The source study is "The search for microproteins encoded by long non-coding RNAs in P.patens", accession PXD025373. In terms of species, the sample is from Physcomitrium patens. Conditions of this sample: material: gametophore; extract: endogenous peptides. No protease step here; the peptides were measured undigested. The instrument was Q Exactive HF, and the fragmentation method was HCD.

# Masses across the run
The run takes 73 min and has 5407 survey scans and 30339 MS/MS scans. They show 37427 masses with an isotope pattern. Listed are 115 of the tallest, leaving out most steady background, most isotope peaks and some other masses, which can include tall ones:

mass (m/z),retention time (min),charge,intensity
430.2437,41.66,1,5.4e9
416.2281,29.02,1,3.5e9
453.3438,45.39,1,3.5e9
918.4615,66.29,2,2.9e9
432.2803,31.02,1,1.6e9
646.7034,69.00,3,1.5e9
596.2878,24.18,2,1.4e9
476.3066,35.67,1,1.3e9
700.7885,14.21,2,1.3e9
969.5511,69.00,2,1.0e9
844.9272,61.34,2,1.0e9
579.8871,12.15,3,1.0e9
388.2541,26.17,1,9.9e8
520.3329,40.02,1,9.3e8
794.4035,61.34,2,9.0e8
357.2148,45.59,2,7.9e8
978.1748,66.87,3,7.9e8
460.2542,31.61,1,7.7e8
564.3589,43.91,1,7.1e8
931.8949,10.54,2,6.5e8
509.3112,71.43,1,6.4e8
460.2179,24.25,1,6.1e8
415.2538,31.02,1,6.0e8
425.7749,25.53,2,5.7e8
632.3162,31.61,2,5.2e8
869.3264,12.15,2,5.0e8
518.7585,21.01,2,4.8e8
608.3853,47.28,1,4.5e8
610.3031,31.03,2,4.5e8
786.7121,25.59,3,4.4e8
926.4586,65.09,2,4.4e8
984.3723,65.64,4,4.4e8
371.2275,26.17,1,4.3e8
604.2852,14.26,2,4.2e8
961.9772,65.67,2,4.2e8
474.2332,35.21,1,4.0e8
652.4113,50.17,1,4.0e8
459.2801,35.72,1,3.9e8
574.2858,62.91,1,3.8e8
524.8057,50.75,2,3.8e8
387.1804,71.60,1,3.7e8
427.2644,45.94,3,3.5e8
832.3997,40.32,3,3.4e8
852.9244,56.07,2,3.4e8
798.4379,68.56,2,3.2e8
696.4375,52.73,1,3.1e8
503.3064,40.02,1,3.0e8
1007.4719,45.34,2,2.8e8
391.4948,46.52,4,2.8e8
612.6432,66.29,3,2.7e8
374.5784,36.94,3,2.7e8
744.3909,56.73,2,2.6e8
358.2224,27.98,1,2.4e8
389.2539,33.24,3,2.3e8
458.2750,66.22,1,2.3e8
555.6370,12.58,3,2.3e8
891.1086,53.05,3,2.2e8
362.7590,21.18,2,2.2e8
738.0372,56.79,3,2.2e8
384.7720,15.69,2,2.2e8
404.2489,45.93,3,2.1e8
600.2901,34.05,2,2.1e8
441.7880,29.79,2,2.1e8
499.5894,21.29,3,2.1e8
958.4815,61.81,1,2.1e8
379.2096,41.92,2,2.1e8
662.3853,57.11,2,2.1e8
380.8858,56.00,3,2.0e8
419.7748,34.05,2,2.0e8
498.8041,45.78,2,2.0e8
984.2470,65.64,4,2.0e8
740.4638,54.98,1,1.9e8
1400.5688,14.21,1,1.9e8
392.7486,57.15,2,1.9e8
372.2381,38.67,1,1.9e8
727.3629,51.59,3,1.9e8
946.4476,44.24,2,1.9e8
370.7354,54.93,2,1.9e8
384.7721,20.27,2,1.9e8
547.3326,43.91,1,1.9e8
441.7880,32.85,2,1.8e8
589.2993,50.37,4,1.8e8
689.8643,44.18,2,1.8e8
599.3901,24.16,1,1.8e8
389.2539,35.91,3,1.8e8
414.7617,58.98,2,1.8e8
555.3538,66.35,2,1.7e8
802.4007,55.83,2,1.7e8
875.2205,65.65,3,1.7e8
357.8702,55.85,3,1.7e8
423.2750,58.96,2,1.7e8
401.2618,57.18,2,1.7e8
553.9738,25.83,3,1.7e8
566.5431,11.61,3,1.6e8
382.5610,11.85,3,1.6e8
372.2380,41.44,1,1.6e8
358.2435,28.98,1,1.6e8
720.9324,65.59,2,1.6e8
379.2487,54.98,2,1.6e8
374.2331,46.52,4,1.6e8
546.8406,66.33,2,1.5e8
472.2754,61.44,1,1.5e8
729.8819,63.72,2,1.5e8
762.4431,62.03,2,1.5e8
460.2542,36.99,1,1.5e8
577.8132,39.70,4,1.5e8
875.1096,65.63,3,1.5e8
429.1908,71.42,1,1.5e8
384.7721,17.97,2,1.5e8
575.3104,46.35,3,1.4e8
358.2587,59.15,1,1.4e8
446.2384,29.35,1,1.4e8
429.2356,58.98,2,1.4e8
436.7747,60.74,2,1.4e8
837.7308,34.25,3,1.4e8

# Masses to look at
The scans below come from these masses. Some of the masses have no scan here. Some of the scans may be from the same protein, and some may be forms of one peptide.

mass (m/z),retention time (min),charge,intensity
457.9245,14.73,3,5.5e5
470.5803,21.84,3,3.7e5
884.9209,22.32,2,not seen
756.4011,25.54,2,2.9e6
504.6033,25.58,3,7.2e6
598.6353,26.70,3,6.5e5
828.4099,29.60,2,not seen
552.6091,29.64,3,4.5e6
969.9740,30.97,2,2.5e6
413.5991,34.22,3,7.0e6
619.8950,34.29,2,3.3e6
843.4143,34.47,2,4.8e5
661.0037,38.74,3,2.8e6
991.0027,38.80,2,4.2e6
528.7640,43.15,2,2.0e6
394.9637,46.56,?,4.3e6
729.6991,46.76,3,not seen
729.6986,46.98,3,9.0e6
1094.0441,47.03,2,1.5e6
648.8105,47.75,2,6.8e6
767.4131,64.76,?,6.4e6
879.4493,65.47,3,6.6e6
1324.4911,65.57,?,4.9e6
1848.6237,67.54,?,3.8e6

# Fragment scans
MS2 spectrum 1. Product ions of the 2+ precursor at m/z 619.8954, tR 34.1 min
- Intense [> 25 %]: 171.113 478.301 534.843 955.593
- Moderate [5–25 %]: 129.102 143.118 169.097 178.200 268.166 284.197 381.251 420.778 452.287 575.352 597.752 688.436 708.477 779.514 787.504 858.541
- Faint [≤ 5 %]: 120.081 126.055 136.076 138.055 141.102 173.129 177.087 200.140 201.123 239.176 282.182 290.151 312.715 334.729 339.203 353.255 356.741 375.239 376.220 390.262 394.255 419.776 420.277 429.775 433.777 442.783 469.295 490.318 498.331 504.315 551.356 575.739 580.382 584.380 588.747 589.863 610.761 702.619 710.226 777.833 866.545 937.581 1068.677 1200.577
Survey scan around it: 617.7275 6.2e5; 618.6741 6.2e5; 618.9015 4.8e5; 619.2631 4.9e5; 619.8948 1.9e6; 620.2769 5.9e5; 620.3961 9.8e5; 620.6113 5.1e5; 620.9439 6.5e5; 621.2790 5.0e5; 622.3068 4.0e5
Best candidate: AVLPAVIAKKASA
Probability correct: 0.99
From: AAA+ ATPase domain-containing protein (LOC112289611, A0A2K1JRS8)
Fragment matches: internal PA-CO (141.102), a2 (143.118), internal PA (169.097), b2 (171.113), y2 (177.087), internal AK (200.140), internal PAV (268.166), internal LPA (282.182), b3 (284.197), a4 (353.255), y4 (376.220), b4 (381.251), y8 2+ (394.255), y9 2+ (429.775), b5 (452.287), y10-H2O 2+ (469.295), y10 2+ (478.301), y5 (504.315), y11 2+ (534.843), b6 (551.356), y6 (575.352), internal PAVIAK (580.382), y12 2+ (584.380), y7 (688.436), y8 (787.504), y9 (858.541), y10-H2O (937.581), y10 (955.593), y11 (1068.677)

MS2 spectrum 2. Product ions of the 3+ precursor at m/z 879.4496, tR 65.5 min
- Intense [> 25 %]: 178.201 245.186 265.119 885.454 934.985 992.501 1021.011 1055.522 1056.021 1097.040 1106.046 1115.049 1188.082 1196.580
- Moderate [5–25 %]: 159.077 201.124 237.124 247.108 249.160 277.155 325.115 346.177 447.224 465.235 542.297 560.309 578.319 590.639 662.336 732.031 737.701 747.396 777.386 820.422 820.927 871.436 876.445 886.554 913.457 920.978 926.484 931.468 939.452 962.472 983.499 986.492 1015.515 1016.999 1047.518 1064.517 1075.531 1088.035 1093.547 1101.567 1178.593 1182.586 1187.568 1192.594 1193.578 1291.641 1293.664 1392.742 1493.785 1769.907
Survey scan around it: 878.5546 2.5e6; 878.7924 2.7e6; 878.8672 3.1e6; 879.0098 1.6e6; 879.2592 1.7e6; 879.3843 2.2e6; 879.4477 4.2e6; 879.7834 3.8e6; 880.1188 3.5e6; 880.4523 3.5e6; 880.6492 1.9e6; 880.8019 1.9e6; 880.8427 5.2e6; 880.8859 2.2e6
Best candidate: YTVTLKTKDAGDVTFEVDGSTYIL
Probability correct: 0.99
From: Ferredoxin (LOC112279979, A0A2K1KVH3)
Fragment matches: internal TV (201.124), a2 (237.124), y2 (245.186), b2-H2O (247.108), internal YI-CO (249.160), b2 (265.119), internal YI (277.155), b3-H2O (346.177), b4-H2O (447.224), b4 (465.235), b5-H2O (560.309), b5 (578.319), b14 2+ (747.396), b15 2+ (820.927), b16-H2O 2+ (876.445), b16 2+ (885.454), b17 2+ (934.985), b18-H2O 2+ (983.499), b18 2+ (992.501), b19 2+ (1021.011), b20-H2O 2+ (1055.522), b20-NH3 2+ (1056.021), b20 2+ (1064.517), b21-H2O 2+ (1106.046), b21 2+ (1115.049), b22-H2O 2+ (1187.568), b22 2+ (1196.580), b12 (1293.664), b13 (1392.742), b14 (1493.785), b16 (1769.907)

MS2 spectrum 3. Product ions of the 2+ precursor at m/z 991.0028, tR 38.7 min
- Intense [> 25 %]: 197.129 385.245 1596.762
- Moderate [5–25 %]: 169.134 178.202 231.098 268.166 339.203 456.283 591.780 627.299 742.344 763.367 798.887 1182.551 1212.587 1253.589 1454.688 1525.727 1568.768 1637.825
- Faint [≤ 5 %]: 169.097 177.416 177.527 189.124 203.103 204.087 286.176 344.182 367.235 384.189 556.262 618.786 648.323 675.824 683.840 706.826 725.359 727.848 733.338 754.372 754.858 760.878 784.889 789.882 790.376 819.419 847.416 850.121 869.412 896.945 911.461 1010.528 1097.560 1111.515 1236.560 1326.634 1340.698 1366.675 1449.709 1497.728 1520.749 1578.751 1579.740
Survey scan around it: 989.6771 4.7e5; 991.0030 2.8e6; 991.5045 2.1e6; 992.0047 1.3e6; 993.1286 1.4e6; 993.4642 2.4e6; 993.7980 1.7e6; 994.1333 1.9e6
Best candidate: TEIPAENRVSDNQAAPVAV
Probability correct: 0.99
From: AAA+ ATPase domain-containing protein (LOC112289611, A0A2K1JRS8)
Fragment matches: internal PA (169.097), internal PV-CO (169.134), y2 (189.124), internal PV (197.129), a2 (203.103), b2 (231.098), internal APV (268.166), internal AAPV (339.203), b3 (344.182), y4-H2O (367.235), y4 (385.245), y5 (456.283), b13 2+ (727.848), b14-NH3 2+ (754.858), b14 2+ (763.367), b15-H2O 2+ (789.882), b15-NH3 2+ (790.376), b15 2+ (798.887), y16 2+ (819.419), b16 2+ (847.416), b17 2+ (896.945), b8 (911.461), b9 (1010.528), b10 (1097.560), b11 (1212.587), b12 (1326.634), y13 (1340.698), b13 (1454.688), a14 (1497.728), b14 (1525.727), a15 (1568.768), b15-H2O (1578.751), b15-NH3 (1579.740), b15 (1596.762), y16 (1637.825)

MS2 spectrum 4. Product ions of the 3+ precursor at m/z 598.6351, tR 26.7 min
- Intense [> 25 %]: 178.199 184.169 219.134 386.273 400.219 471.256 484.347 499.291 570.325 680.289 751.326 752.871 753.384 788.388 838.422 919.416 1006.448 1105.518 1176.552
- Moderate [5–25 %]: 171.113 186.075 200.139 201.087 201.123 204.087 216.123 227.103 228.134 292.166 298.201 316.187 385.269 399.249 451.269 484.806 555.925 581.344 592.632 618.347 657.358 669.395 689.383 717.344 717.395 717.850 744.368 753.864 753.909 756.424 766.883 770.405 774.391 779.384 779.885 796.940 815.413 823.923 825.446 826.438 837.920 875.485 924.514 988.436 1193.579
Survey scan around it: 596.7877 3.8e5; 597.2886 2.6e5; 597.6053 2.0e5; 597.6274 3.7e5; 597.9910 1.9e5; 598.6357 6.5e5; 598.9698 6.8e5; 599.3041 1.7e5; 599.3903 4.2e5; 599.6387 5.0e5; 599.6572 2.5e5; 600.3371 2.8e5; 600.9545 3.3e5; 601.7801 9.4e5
Best candidate: KYSGEDAPASVAKEAAVT
Probability correct: 0.99
From: Uncharacterized protein (LOC112275113, A9SP58)
Fragment matches: internal VA (171.113), internal AK (200.139), internal EA (201.087), y2-H2O (201.123), y2 (219.134), b2 (292.166), internal AKEA (400.219), parent-H2O 3+ (592.632), y6 (618.347), b6 (680.289), y7 (689.383), b14 2+ (717.344), b14 2+ isotope (717.850), b7 (751.326), b15 2+ (752.871), b16-H2O 2+ (779.384), b16-H2O 2+ isotope (779.885), b16 2+ (788.388), b17 2+ (837.920), b17 2+ isotope (838.422), y9 (875.485), b9 (919.416), b10-H2O (988.436), b10 (1006.448), b11 (1105.518), b12 (1176.552)

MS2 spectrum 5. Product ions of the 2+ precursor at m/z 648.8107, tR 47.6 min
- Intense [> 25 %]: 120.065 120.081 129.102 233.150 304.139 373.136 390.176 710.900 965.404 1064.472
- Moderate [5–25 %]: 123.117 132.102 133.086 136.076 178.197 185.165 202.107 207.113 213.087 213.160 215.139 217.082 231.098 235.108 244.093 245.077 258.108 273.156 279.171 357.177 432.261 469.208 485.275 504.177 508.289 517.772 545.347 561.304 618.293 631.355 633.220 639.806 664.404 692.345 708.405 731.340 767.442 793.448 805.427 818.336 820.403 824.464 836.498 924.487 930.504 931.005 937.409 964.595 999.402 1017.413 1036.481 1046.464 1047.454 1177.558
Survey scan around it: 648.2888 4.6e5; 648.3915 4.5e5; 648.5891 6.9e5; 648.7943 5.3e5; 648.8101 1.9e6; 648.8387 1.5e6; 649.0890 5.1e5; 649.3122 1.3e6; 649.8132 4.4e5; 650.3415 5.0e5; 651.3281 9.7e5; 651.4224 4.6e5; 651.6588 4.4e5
Best candidate: DEQMEKGFVLT
Probability correct: 0.99
From: Ferredoxin (LOC112279979, A0A2K1KVH3)
Fragment matches: y1 (120.065), Imm-F (120.081), internal VL-CO (185.165), internal VL (213.160), y2-H2O (215.139), a2 (217.082), y2 (233.150), b2 (245.077), internal EQ (258.108), b3 (373.136), internal KGFV (432.261), b4 (504.177), y9-H2O 2+ (517.772), b5 (633.220), parent-H2O 2+ (639.806), y6 (664.404), y7 (793.448), b7 (818.336), y8 (924.487), a8 (937.409), b8 (965.404), a9 (1036.481), b9-H2O (1046.464), b9-NH3 (1047.454), b9 (1064.472), b10 (1177.558)

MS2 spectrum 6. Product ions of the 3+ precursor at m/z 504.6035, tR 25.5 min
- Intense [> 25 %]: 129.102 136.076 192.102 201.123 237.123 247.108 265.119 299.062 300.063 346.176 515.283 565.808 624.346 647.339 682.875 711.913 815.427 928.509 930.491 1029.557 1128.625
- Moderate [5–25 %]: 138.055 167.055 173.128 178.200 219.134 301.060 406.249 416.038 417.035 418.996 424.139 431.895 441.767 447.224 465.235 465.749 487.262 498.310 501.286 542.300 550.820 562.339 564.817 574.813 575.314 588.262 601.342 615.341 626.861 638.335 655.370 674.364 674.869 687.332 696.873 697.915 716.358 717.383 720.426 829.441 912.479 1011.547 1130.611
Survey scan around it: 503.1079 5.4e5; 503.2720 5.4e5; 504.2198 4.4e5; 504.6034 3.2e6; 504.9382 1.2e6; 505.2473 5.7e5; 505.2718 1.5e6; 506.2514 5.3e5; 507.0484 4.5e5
Best candidate: YTVTLKTKDAGDVT
Probability correct: 0.90
From: Ferredoxin (LOC112279979, A0A2K1KVH3)
Fragment matches: Imm-Y (136.076), y2-H2O (201.123), y2 (219.134), a2 (237.123), b2-H2O (247.108), b2 (265.119), b3-H2O (346.176), b4-H2O (447.224), b4 (465.235), y10-H2O 2+ (515.283), y11-H2O 2+ (565.808), y11 2+ (574.813), y11 2+ isotope (575.314), y12-H2O 2+ (615.341), y12 2+ (624.346), b12-H2O 2+ (638.335), b12 2+ (647.339), y13 2+ (674.869), y7-H2O (687.332), b13 2+ (696.873), y10-H2O (1029.557), y11-H2O (1130.611)

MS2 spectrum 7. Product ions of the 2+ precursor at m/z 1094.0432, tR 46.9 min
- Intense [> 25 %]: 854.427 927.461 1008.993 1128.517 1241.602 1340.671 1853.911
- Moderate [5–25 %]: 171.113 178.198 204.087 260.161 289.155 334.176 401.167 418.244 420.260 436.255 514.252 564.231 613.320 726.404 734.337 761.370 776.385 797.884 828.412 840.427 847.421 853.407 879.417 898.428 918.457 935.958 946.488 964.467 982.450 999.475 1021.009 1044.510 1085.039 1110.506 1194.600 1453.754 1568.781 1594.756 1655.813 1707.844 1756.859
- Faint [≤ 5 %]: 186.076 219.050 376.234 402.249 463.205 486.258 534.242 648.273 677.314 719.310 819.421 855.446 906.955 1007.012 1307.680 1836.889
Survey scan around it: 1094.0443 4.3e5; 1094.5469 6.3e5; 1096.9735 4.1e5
Best candidate: VAYPTSDLVIETHKEEDLQ
Probability correct: 0.99
From: Ferredoxin (LOC112279979, A0A2K1KVH3)
Fragment matches: b2 (171.113), y2 (260.161), b3 (334.176), internal PTSD (401.167), internal PTSDL (514.252), internal PTSDLV (613.320), b7 (734.337), y6 (761.370), y13-NH3 2+ (776.385), a8 (819.421), y14 2+ (828.412), b8 (847.421), y7 (898.428), b16 2+ (906.955), y16-H2O 2+ (918.457), y16 2+ (927.461), b9 (946.488), b17 2+ (964.467), y8-NH3 (982.450), y8 (999.475), y17 2+ (1008.993), b18 2+ (1021.009), y18 2+ (1044.510), parent-H2O 2+ (1085.039), y9-H2O (1110.506), y9 (1128.517), y10 (1241.602), y11 (1340.671), y12 (1453.754), y13 (1568.781), y14 (1655.813), y15 (1756.859), y16-NH3 (1836.889), y16 (1853.911)

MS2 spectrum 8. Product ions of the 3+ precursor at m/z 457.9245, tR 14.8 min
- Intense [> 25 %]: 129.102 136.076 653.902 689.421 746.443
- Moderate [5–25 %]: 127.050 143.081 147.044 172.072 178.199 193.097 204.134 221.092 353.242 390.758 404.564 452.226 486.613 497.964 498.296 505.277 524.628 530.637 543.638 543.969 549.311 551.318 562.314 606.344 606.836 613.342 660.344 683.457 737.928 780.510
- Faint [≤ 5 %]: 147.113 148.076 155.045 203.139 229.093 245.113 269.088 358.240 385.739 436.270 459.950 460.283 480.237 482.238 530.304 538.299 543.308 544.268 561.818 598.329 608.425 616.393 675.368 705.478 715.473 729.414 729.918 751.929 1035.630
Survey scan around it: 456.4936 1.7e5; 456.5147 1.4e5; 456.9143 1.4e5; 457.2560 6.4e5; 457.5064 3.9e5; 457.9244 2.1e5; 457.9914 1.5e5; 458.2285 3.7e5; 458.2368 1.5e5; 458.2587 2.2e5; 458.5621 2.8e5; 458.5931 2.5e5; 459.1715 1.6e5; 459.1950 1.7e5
Best candidate: AAQGQKIENTKLA
Probability correct: 0.90
From: Uncharacterized protein (LOC112275113, A9SP58)
Fragment matches: b2 (143.081), y2 (203.139), y10 2+ (551.318), y11-H2O 2+ (606.344), y11-NH3 2+ (606.836), y6 (675.368)

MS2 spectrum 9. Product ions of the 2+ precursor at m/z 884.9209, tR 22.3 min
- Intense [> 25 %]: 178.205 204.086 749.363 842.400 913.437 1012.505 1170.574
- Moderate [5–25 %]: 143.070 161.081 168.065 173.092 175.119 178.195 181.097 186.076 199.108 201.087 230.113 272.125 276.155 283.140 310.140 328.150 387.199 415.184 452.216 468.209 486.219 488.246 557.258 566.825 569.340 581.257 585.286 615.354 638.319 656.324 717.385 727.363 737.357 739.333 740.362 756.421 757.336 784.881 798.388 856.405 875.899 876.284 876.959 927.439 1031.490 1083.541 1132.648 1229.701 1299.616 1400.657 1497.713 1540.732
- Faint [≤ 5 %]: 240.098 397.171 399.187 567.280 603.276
Best candidate: EAAPTESAVAPAADTPDR
Probability correct: 0.99
From: Uncharacterized protein (LOC112275113, A9SP58)
Fragment matches: a2 (173.092), y1 (175.119), internal PT-H2O (181.097), internal PT (199.108), b2 (201.087), b3 (272.125), internal PTE-H2O (310.140), internal PTE (328.150), y3 (387.199), internal APTE (399.187), internal PTES (415.184), b5-H2O (452.216), internal PTESA (486.219), y4 (488.246), b6-H2O (581.257), internal PTESAV (585.286), y5 (603.276), y15-H2O 2+ (740.362), y15 2+ (749.363), b8 (757.336), y16 2+ (784.881), y8 (842.400), b9 (856.405), y9 (913.437), b10 (927.439), y10 (1012.505), y11 (1083.541), y12 (1170.574), y13 (1299.616), y14 (1400.657), y15 (1497.713)

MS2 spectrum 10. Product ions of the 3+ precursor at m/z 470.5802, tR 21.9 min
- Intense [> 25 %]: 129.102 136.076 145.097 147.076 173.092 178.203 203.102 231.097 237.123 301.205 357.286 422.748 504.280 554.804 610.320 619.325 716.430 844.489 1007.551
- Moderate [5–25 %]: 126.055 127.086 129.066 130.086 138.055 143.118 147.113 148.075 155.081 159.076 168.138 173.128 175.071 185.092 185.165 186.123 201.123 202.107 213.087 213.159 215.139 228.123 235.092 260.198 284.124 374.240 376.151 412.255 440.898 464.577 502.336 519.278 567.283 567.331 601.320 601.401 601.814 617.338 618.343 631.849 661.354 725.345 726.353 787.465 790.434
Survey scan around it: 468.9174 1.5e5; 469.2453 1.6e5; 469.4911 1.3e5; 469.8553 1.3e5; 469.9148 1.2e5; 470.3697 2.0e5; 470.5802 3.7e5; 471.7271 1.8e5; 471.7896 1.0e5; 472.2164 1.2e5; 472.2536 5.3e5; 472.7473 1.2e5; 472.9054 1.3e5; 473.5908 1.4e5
Best candidate: ATETYGADVKNLK
Probability correct: 0.99
From: alpha-glucosidase (LOC112278054, A0A2K1ICD7)
Fragment matches: internal GA (129.066), y1-H2O (129.102), y1-NH3 (130.086), Imm-Y (136.076), a2 (145.097), y1 (147.113), b2-H2O (155.081), b2 (173.092), internal TE-CO (203.102), internal TE-H2O (213.087), internal TE (231.097), y2 (260.198), b3-H2O (284.124), y5 2+ (301.205), y3 (374.240), y8 2+ (422.748), parent-H2O 3+ (464.577), y4 (502.336), y9 2+ (504.280), y10 2+ (554.804), y5 (601.401), y11-H2O 2+ (610.320), y11 2+ (619.325), y6 (716.430), y7 (787.465), y8 (844.489), y9 (1007.551)

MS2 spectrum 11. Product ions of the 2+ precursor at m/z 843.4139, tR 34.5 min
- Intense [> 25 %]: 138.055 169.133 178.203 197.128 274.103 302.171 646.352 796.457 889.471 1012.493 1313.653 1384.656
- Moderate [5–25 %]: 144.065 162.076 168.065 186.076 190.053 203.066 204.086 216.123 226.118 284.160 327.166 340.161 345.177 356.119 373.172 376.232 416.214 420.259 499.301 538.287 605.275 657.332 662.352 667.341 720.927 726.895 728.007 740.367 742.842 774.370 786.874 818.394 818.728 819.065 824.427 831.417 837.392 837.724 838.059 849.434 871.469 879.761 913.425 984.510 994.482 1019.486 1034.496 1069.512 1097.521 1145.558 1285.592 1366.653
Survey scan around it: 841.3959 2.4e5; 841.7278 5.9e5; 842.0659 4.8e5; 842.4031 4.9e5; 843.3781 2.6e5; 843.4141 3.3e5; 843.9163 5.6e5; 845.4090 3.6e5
Best candidate: SDAVPAAEKEASEVPVS
Probability correct: 0.90
From: Uncharacterized protein (LOC112275113, A9SP58)
Fragment matches: b2 (203.066), b3 (274.103), y3-H2O (284.160), y3 (302.171), a4 (345.177), b4 (373.172), internal KEAS (416.214), y13 2+ (657.332), b11 (1069.512), y11 (1145.558), b13 (1285.592), y13 (1313.653), b14-H2O (1366.653), b14 (1384.656)

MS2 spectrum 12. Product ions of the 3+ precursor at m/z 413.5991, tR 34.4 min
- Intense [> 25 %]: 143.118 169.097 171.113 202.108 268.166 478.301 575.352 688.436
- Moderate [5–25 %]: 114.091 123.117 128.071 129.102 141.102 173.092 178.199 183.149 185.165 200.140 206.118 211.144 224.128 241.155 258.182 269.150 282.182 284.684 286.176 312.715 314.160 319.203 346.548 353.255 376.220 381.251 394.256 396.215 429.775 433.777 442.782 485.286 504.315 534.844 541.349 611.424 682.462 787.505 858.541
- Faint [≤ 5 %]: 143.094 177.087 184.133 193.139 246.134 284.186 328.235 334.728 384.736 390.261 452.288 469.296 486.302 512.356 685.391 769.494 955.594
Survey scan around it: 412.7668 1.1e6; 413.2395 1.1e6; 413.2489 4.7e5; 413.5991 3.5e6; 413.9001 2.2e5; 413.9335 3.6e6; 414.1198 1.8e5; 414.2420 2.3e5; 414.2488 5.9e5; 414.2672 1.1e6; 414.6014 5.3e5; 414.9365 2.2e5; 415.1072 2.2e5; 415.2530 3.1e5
The same neutral mass as scan 1, in a different charge state and at about the same time. Shared peaks include scan 1's y7, y8, y8 2+, y9, y9 2+, y10, y10 2+ and y11 2+.
Best candidate: AVLPAVIAKKASA
Probability correct: 0.99
From: AAA+ ATPase domain-containing protein (LOC112289611, A0A2K1JRS8)
Fragment matches: internal PA-CO (141.102), a2 (143.118), internal PA (169.097), b2 (171.113), y2 (177.087), internal LP-CO (183.149), internal AK (200.140), internal LP (211.144), internal PAV (268.166), internal LPA (282.182), y10 3+ (319.203), internal AKK (328.235), a4 (353.255), y4 (376.220), b4 (381.251), y8 2+ (394.256), y9 2+ (429.775), b5 (452.288), y10-H2O 2+ (469.296), y10 2+ (478.301), y5-H2O (486.302), y5 (504.315), y11 2+ (534.844), y6 (575.352), y7 (688.436), y8-H2O (769.494), y8 (787.505), y9 (858.541), y10 (955.594)

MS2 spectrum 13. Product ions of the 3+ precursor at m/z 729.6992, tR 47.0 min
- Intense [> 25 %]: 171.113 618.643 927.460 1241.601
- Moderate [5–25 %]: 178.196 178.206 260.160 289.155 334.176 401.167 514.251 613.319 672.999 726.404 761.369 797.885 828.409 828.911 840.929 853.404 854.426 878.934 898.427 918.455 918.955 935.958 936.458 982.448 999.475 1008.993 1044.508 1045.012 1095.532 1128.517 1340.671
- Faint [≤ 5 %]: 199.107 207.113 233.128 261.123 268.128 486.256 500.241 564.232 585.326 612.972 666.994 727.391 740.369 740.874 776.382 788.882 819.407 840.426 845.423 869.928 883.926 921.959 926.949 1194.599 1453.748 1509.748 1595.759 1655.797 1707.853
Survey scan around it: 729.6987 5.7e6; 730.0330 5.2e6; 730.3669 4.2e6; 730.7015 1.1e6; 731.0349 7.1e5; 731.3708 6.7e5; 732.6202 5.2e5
The same neutral mass as scan 7, in a different charge state and at about the same time. The peaks in common include that scan's y9, y10, y11, y12, y14 2+, y16 2+, y17 2+ and y18 2+.
Best candidate: VAYPTSDLVIETHKEEDLQ
Probability correct: 0.99
From: Ferredoxin (LOC112279979, A0A2K1KVH3)
Fragment matches: b2 (171.113), internal PT (199.107), internal YP-CO (233.128), y2 (260.160), internal YP (261.123), b3 (334.176), internal PTSD (401.167), y8 2+ (500.241), internal PTSDL (514.251), internal PTSDLV (613.319), y16 3+ (618.643), y17 3+ (672.999), y6 (761.369), y13-NH3 2+ (776.382), y14-H2O 2+ (819.407), y14 2+ (828.409), y14 2+ isotope (828.911), y15-H2O 2+ (869.928), y15 2+ (878.934), y7 (898.427), y16-H2O 2+ (918.455), y16-NH3 2+ (918.955), y16 2+ (927.460), y8-NH3 (982.448), y8 (999.475), y17 2+ (1008.993), y18 2+ (1044.508), y18 2+ isotope (1045.012), y9 (1128.517), y10 (1241.601), y11 (1340.671), y12 (1453.748)

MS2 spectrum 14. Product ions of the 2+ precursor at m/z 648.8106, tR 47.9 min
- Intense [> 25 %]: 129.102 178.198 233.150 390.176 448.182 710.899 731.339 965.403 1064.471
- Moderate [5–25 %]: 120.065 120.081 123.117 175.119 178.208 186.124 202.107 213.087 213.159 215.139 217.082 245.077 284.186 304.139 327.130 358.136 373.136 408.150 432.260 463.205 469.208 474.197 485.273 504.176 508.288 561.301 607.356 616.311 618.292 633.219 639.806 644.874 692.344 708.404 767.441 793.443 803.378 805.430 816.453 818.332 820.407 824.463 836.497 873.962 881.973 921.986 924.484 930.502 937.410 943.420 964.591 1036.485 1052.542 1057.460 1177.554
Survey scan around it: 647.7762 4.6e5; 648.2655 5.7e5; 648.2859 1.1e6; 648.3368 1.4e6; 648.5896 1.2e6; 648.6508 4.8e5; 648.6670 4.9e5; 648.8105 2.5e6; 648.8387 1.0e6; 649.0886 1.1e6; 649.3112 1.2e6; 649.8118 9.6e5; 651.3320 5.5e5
Same precursor as scan 5 and at about the same time. Recurring here: that scan's b7, b8, b9, b10, y1, y2, y7 and y8.
Best candidate: DEQMEKGFVLT
Probability correct: 0.99
From: Ferredoxin (LOC112279979, A0A2K1KVH3)
Fragment matches: y1 (120.065), Imm-F (120.081), y2-H2O (215.139), a2 (217.082), y2 (233.150), b2 (245.077), b3 (373.136), internal KGFV (432.260), b8-H2O 2+ (474.197), b4 (504.176), b5 (633.219), parent-H2O 2+ (639.806), y7 (793.443), b7 (818.332), y8 (924.484), a8 (937.410), b8 (965.403), y9 (1052.542), b9 (1064.471), b10 (1177.554)

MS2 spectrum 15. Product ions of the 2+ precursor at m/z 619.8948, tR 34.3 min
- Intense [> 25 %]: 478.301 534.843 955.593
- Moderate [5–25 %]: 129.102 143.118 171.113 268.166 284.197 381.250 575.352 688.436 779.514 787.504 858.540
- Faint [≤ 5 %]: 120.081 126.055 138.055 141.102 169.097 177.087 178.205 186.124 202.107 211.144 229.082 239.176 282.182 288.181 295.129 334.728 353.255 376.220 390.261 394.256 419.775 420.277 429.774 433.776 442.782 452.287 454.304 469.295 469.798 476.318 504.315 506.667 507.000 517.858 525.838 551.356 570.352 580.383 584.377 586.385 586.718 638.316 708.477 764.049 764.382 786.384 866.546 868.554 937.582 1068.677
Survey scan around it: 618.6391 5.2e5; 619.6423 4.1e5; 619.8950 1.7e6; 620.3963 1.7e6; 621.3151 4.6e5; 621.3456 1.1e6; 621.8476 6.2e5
The same neutral mass as scan 12, in a different charge state and at about the same time. Shared peaks include scan 12's y7, y8, y8 2+, y9, y9 2+, y10, y10 2+ and y11 2+.
Best candidate: AVLPAVIAKKASA
Probability correct: 0.99
From: AAA+ ATPase domain-containing protein (LOC112289611, A0A2K1JRS8)
Fragment matches: internal PA-CO (141.102), a2 (143.118), internal PA (169.097), b2 (171.113), y2 (177.087), internal LP (211.144), internal PAV (268.166), internal LPA (282.182), b3 (284.197), y6 2+ (288.181), a4 (353.255), y4 (376.220), b4 (381.250), y8 2+ (394.256), y9 2+ (429.774), b5 (452.287), y10-H2O 2+ (469.295), y10-H2O 2+ isotope (469.798), y10 2+ (478.301), y5 (504.315), y11-H2O 2+ (525.838), y11 2+ (534.843), b6 (551.356), y6 (575.352), internal PAVIAK (580.383), y12 2+ (584.377), y7 (688.436), y8 (787.504), y9 (858.540), y10-H2O (937.582), y10 (955.593), y11 (1068.677)

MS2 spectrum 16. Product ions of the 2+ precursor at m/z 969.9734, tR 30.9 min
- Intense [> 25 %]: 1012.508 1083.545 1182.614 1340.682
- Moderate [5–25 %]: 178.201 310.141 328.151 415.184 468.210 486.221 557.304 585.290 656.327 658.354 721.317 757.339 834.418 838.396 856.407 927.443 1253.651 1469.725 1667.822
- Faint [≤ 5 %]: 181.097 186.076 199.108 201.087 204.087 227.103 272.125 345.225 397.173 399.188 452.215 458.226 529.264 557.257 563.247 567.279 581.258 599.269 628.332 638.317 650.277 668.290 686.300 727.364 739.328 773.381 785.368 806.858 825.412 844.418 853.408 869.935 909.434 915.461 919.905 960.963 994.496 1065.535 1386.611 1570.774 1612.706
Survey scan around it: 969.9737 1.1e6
Relative to scan 9, the neutral mass is about 170.11 Da heavier. Recurring here: that scan's b2, b3, b8, b9 and b10. Moved by the same mass: scan 9's y1 to 345.225 (y3 here), y3 to 557.304 (y5 here), y4 to 658.354 (y6 here), y5 to 773.381 (y7 here), y8 to 1012.508 (y10 here).
Best candidate: EAAPTESAVAPAADTPDRVA
Probability correct: 0.99
From: Uncharacterized protein (LOC112275113, A9SP58)
Fragment matches: internal PT-H2O (181.097), internal PT (199.108), b2 (201.087), b3 (272.125), internal PTE-H2O (310.141), internal PTE (328.151), y3 (345.225), internal APTE (399.188), internal PTES (415.184), b5-H2O (452.215), internal PTESA (486.221), y5 (557.304), b6-H2O (581.258), internal PTESAV (585.290), b6 (599.269), y6 (658.354), b7-H2O (668.290), b7 (686.300), b8-H2O (739.328), b8 (757.339), y7 (773.381), y17-H2O 2+ (825.412), y17 2+ (834.418), b9-H2O (838.396), y8 (844.418), b9 (856.407), y18 2+ (869.935), b10-H2O (909.434), y9 (915.461), b10 (927.443), parent-H2O 2+ (960.963), y10-H2O (994.496), y10 (1012.508), y11-H2O (1065.535), y11 (1083.545), y12 (1182.614), y13 (1253.651), y14 (1340.682), y15 (1469.725), y16 (1570.774), y17 (1667.822)

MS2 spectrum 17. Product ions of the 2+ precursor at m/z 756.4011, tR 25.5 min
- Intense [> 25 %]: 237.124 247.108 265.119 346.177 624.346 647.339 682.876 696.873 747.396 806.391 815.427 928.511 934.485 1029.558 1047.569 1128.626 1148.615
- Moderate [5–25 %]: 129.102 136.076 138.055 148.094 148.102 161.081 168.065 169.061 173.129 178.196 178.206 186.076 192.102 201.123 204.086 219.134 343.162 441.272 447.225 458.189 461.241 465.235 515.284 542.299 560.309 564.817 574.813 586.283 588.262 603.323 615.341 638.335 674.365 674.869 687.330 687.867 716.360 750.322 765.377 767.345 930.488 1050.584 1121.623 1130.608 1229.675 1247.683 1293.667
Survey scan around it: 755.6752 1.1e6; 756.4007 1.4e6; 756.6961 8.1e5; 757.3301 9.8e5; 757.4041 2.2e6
The same neutral mass as scan 6, in a different charge state and at about the same time. The peaks in common include that scan's b2, b4, b12 2+, b13 2+, y2, y11 2+, y12 2+ and y13 2+.
Best candidate: YTVTLKTKDAGDVT
Probability correct: 0.99
From: Ferredoxin (LOC112279979, A0A2K1KVH3)
Fragment matches: Imm-Y (136.076), y2-H2O (201.123), y2 (219.134), a2 (237.124), b2-H2O (247.108), b2 (265.119), internal AGDV (343.162), b3-H2O (346.177), b4-H2O (447.225), b4 (465.235), y10-H2O 2+ (515.284), b5-H2O (560.309), y11 2+ (574.813), y12-H2O 2+ (615.341), y12 2+ (624.346), b12-H2O 2+ (638.335), b12 2+ (647.339), y13 2+ (674.869), y7-H2O (687.330), b13-H2O 2+ (687.867), b13 2+ (696.873), parent-H2O 2+ (747.396), y8 (806.391), y9 (934.485), y10-H2O (1029.558), y10 (1047.569), b9 (1050.584), b10 (1121.623), y11-H2O (1130.608), y11 (1148.615), y12-H2O (1229.675), y12 (1247.683), b12 (1293.667)

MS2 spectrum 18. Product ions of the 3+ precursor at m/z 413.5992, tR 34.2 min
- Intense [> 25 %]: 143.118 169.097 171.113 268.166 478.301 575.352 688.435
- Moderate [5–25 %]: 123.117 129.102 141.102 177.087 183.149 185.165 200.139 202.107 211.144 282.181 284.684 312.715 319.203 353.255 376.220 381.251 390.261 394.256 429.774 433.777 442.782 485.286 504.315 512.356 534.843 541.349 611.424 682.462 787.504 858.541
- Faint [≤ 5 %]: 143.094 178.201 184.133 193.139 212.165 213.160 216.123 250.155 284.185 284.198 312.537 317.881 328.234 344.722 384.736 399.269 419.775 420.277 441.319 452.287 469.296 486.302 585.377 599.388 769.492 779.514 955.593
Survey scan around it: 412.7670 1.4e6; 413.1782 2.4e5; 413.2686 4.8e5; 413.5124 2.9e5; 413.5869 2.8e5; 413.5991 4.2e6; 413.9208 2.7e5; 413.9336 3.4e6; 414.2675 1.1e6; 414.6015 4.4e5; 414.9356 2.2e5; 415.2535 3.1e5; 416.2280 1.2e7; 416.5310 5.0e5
Same precursor as scan 12 and at about the same time. Recurring here: that scan's y8, y8 2+, y9, y9 2+, y10, y10 2+, y10 3+ and y11 2+.
Best candidate: AVLPAVIAKKASA
Probability correct: 0.99
From: AAA+ ATPase domain-containing protein (LOC112289611, A0A2K1JRS8)
Fragment matches: internal PA-CO (141.102), a2 (143.118), internal PA (169.097), b2 (171.113), y2 (177.087), internal LP-CO (183.149), internal VL-CO (185.165), internal AK (200.139), internal LP (211.144), internal VL (213.160), internal PAV (268.166), internal LPA (282.181), b3 (284.198), y10 3+ (319.203), internal AKK (328.234), y7 2+ (344.722), a4 (353.255), y4 (376.220), b4 (381.251), y8 2+ (394.256), internal AKKA (399.269), y9 2+ (429.774), internal IAKK (441.319), b5 (452.287), y10-H2O 2+ (469.296), y10 2+ (478.301), y5-H2O (486.302), y5 (504.315), y11 2+ (534.843), y6 (575.352), y7 (688.435), y8-H2O (769.492), y8 (787.504), y9 (858.541), y10 (955.593)

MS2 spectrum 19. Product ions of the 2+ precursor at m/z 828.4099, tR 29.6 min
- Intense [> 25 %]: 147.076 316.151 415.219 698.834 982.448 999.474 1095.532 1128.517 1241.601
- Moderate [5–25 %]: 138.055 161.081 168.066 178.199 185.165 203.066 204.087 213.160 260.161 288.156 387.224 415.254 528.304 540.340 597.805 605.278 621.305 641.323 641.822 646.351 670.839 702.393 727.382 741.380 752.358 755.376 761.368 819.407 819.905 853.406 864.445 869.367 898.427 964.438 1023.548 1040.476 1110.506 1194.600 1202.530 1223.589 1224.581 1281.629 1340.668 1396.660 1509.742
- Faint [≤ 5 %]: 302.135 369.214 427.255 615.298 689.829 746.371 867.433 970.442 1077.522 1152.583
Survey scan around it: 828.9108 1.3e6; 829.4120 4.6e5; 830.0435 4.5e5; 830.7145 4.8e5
Compared with scan 7, this peptide measures about 531.27 Da lighter. Shared peaks include that scan's y2, y6, y7, y8, y9, y10 and y11. Moved by the same mass, divided by the ion's charge: that scan's b7 to 203.066 (b2 here), b8 to 316.151 (b3 here), b9 to 415.219 (b4 here), b16 2+ to 641.323 (b11 2+ here), b17 2+ to 698.834 (b12 2+ here).
Best candidate: SDLVIETHKEEDLQ
Probability correct: 0.99
From: Ferredoxin (LOC112279979, A0A2K1KVH3)
Fragment matches: y1 (147.076), internal LV-CO (185.165), b2 (203.066), internal LV (213.160), y2 (260.161), a3 (288.156), b3 (316.151), a4 (387.224), b4 (415.219), b5 (528.304), y10 2+ (621.305), b11 2+ (641.323), b11 2+ isotope (641.822), y11 2+ (670.839), b12-H2O 2+ (689.829), b12 2+ (698.834), y12 2+ (727.382), b13-H2O 2+ (746.371), b13 2+ (755.376), y6 (761.368), parent-H2O 2+ (819.407), parent-H2O 2+ isotope (819.905), y7 (898.427), y8-NH3 (982.448), y8 (999.474), b9 (1023.548), y9-H2O (1110.506), y9 (1128.517), b10 (1152.583), y10-H2O (1223.589), y10-NH3 (1224.581), y10 (1241.601), b11 (1281.629), y11 (1340.668), b12 (1396.660), b13 (1509.742)

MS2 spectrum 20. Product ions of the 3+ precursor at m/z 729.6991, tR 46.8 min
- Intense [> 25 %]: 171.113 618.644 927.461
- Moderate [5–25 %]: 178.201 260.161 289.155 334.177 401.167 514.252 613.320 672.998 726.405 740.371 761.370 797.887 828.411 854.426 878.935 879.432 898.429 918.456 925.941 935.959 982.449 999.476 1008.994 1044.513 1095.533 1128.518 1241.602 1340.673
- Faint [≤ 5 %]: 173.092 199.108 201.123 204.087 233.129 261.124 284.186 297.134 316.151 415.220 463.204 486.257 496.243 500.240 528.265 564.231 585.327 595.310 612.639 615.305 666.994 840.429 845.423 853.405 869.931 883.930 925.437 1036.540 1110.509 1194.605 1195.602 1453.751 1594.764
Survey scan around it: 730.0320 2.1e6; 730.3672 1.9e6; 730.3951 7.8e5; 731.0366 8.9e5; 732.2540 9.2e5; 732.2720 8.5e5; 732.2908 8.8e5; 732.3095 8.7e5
The same precursor as scan 13 and at about the same time. Shared peaks include scan 13's y12, y14 2+, y15 2+, y16 2+, y16 3+, y17 2+, y17 3+ and y18 2+.
Best candidate: VAYPTSDLVIETHKEEDLQ
Probability correct: 0.99
From: Ferredoxin (LOC112279979, A0A2K1KVH3)
Fragment matches: b2 (171.113), internal PT (199.108), internal YP-CO (233.129), y2 (260.161), internal YP (261.124), internal SDL (316.151), b3 (334.177), internal PTSD (401.167), internal SDLV (415.220), y8 2+ (500.240), internal PTSDL (514.252), internal PTSDLV (613.320), y16 3+ (618.644), y17 3+ (672.998), y6 (761.370), y14 2+ (828.411), y15-H2O 2+ (869.931), y15 2+ (878.935), y15 2+ isotope (879.432), y7 (898.429), y16-H2O 2+ (918.456), y16 2+ (927.461), y8-NH3 (982.449), y8 (999.476), y17 2+ (1008.994), y18 2+ (1044.513), y9-H2O (1110.509), y9 (1128.518), y10 (1241.602), y11 (1340.673), y12 (1453.751)

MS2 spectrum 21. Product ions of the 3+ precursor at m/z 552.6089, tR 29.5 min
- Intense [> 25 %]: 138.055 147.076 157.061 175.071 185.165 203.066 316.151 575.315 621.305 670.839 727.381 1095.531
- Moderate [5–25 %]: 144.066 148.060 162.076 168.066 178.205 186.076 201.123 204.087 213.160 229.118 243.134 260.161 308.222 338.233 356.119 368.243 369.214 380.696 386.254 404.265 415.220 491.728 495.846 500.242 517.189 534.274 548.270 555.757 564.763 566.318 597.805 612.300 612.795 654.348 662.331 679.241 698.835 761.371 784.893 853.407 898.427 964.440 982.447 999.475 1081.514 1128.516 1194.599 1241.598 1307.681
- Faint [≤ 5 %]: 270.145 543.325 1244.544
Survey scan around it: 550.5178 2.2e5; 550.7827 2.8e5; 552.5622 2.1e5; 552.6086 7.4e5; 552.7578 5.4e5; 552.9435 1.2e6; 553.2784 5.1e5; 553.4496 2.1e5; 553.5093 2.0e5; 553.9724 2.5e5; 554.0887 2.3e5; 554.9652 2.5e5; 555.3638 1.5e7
The same neutral mass as scan 19, in a different charge state and at about the same time. The peaks in common include scan 19's y6, y7, y8, y9, y10, y10 2+, y11 2+ and y12 2+.
Best candidate: SDLVIETHKEEDLQ
Probability correct: 0.99
From: Ferredoxin (LOC112279979, A0A2K1KVH3)
Fragment matches: y1 (147.076), a2 (175.071), internal LV-CO (185.165), internal DL-CO (201.123), b2 (203.066), internal LV (213.160), internal DL (229.118), y2-NH3 (243.134), y2 (260.161), b3 (316.151), b4 (415.220), y8-NH3 2+ (491.728), y8 2+ (500.242), y9-H2O 2+ (555.757), y9 2+ (564.763), y10-H2O 2+ (612.300), y10-NH3 2+ (612.795), y10 2+ (621.305), y11-NH3 2+ (662.331), y11 2+ (670.839), b12 2+ (698.835), y12 2+ (727.381), y6 (761.371), y13 2+ (784.893), y7 (898.427), y8-NH3 (982.447), y8 (999.475), y9 (1128.516), y10 (1241.598)

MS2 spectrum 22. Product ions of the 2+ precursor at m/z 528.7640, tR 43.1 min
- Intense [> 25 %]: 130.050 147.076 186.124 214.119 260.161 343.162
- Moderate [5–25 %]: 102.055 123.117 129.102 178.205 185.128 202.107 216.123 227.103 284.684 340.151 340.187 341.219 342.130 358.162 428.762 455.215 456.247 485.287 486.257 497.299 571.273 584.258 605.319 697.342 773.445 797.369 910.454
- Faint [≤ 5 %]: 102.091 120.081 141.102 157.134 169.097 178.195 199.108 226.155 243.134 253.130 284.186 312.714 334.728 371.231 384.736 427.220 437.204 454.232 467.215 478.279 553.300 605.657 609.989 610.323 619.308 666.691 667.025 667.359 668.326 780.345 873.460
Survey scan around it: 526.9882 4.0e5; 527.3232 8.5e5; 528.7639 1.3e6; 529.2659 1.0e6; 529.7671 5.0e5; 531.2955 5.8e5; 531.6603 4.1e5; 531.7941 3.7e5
Best candidate: NVEIDPEIQ
Probability correct: 0.99
From: Keratin, type II cytoskeletal 1 (KRT1, P04264, Homo sapiens) (or a close relative), a common contaminant
Fragment matches: Imm-E (102.055), y1-NH3 (130.050), y1 (147.076), a2 (186.124), internal PE-CO (199.108), b2 (214.119), internal PE (227.103), y2-NH3 (243.134), y2 (260.161), internal EID-H2O (340.151), internal PEI (340.187), internal DPE (342.130), b3 (343.162), internal EID (358.162), internal EIDP (455.215), b4 (456.247), y4 (486.257), b5 (571.273), y5-NH3 (584.258), b6 (668.326), y6-NH3 (697.342), b7-NH3 (780.345), b7 (797.369), b8 (910.454)

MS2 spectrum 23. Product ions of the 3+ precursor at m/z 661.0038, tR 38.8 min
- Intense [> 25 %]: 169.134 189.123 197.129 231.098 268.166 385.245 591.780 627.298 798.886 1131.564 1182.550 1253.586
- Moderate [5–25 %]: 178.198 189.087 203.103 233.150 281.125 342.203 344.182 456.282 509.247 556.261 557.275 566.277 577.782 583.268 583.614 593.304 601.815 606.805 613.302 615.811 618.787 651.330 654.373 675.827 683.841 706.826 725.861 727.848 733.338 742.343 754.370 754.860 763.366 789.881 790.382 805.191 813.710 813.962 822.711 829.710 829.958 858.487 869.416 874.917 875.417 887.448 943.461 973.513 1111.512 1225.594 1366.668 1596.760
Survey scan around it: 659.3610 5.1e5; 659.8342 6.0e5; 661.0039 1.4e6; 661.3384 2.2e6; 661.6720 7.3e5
Same neutral mass as scan 3, in a different charge state and at about the same time. Shared peaks include that scan's b3, b13 2+, b14 2+, b15, b15 2+, y2, y4 and y5.
Best candidate: TEIPAENRVSDNQAAPVAV
Probability correct: 0.90
From: AAA+ ATPase domain-containing protein (LOC112289611, A0A2K1JRS8)
Fragment matches: y2 (189.123), a2 (203.103), b2 (231.098), internal APV (268.166), b3 (344.182), y4 (385.245), y5 (456.282), b13 2+ (727.848), b14-NH3 2+ (754.860), b14 2+ (763.366), b15-H2O 2+ (789.881), b15-H2O 2+ isotope (790.382), b15 2+ (798.886), b15 (1596.760)

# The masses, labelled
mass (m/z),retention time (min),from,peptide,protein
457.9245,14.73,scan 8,AAQGQKIENTKLA,Uncharacterized protein (A9SP58)
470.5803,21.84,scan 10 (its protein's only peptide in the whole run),ATETYGADVKNLK,alpha-glucosidase (A0A2K1ICD7) (rests on one peptide)
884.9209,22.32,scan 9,EAAPTESAVAPAADTPDR,Uncharacterized protein (A9SP58)
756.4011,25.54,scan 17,YTVTLKTKDAGDVT,Ferredoxin (A0A2K1KVH3)
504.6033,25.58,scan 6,YTVTLKTKDAGDVT,Ferredoxin (A0A2K1KVH3)
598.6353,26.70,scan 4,KYSGEDAPASVAKEAAVT,Uncharacterized protein (A9SP58)
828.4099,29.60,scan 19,SDLVIETHKEEDLQ,Ferredoxin (A0A2K1KVH3)
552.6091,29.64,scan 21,SDLVIETHKEEDLQ,Ferredoxin (A0A2K1KVH3)
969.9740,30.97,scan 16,EAAPTESAVAPAADTPDRVA,Uncharacterized protein (A9SP58)
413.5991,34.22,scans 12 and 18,AVLPAVIAKKASA,AAA+ ATPase domain-containing protein (A0A2K1JRS8)
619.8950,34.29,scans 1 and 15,AVLPAVIAKKASA,AAA+ ATPase domain-containing protein (A0A2K1JRS8)
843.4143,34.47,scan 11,SDAVPAAEKEASEVPVS,Uncharacterized protein (A9SP58)
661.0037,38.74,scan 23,TEIPAENRVSDNQAAPVAV,AAA+ ATPase domain-containing protein (A0A2K1JRS8)
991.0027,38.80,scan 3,TEIPAENRVSDNQAAPVAV,AAA+ ATPase domain-containing protein (A0A2K1JRS8)
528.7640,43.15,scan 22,NVEIDPEIQ,"KRT1 of Homo sapiens (or a close relative), a contaminant"
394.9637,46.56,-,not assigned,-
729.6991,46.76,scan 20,VAYPTSDLVIETHKEEDLQ,Ferredoxin (A0A2K1KVH3)
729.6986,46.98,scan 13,VAYPTSDLVIETHKEEDLQ,Ferredoxin (A0A2K1KVH3)
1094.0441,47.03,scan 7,VAYPTSDLVIETHKEEDLQ,Ferredoxin (A0A2K1KVH3)
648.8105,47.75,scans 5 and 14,DEQMEKGFVLT,Ferredoxin (A0A2K1KVH3)
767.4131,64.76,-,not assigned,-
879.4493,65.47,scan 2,YTVTLKTKDAGDVTFEVDGSTYIL,Ferredoxin (A0A2K1KVH3)
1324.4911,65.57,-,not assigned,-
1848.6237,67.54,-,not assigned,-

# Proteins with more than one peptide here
- Scans 1, 3, 12, 15, 18 and 23: 2 peptides of AAA+ ATPase domain-containing protein (LOC112289611, A0A2K1JRS8). These scans cover residues 79-91 and 680-698 of its 698 residues.
- Scans 2, 5, 6, 7, 13, 14, 17, 19, 20 and 21: 5 peptides of Ferredoxin (LOC112279979, A0A2K1KVH3). These scans cover residues 58-81, 122-132 and 134-152 of its 152 residues.
- Scans 4, 8, 9, 11 and 16: 5 peptides of Uncharacterized protein (LOC112275113, A9SP58). These scans cover residues 79-91, 125-159 and 175-194 of its 200 residues.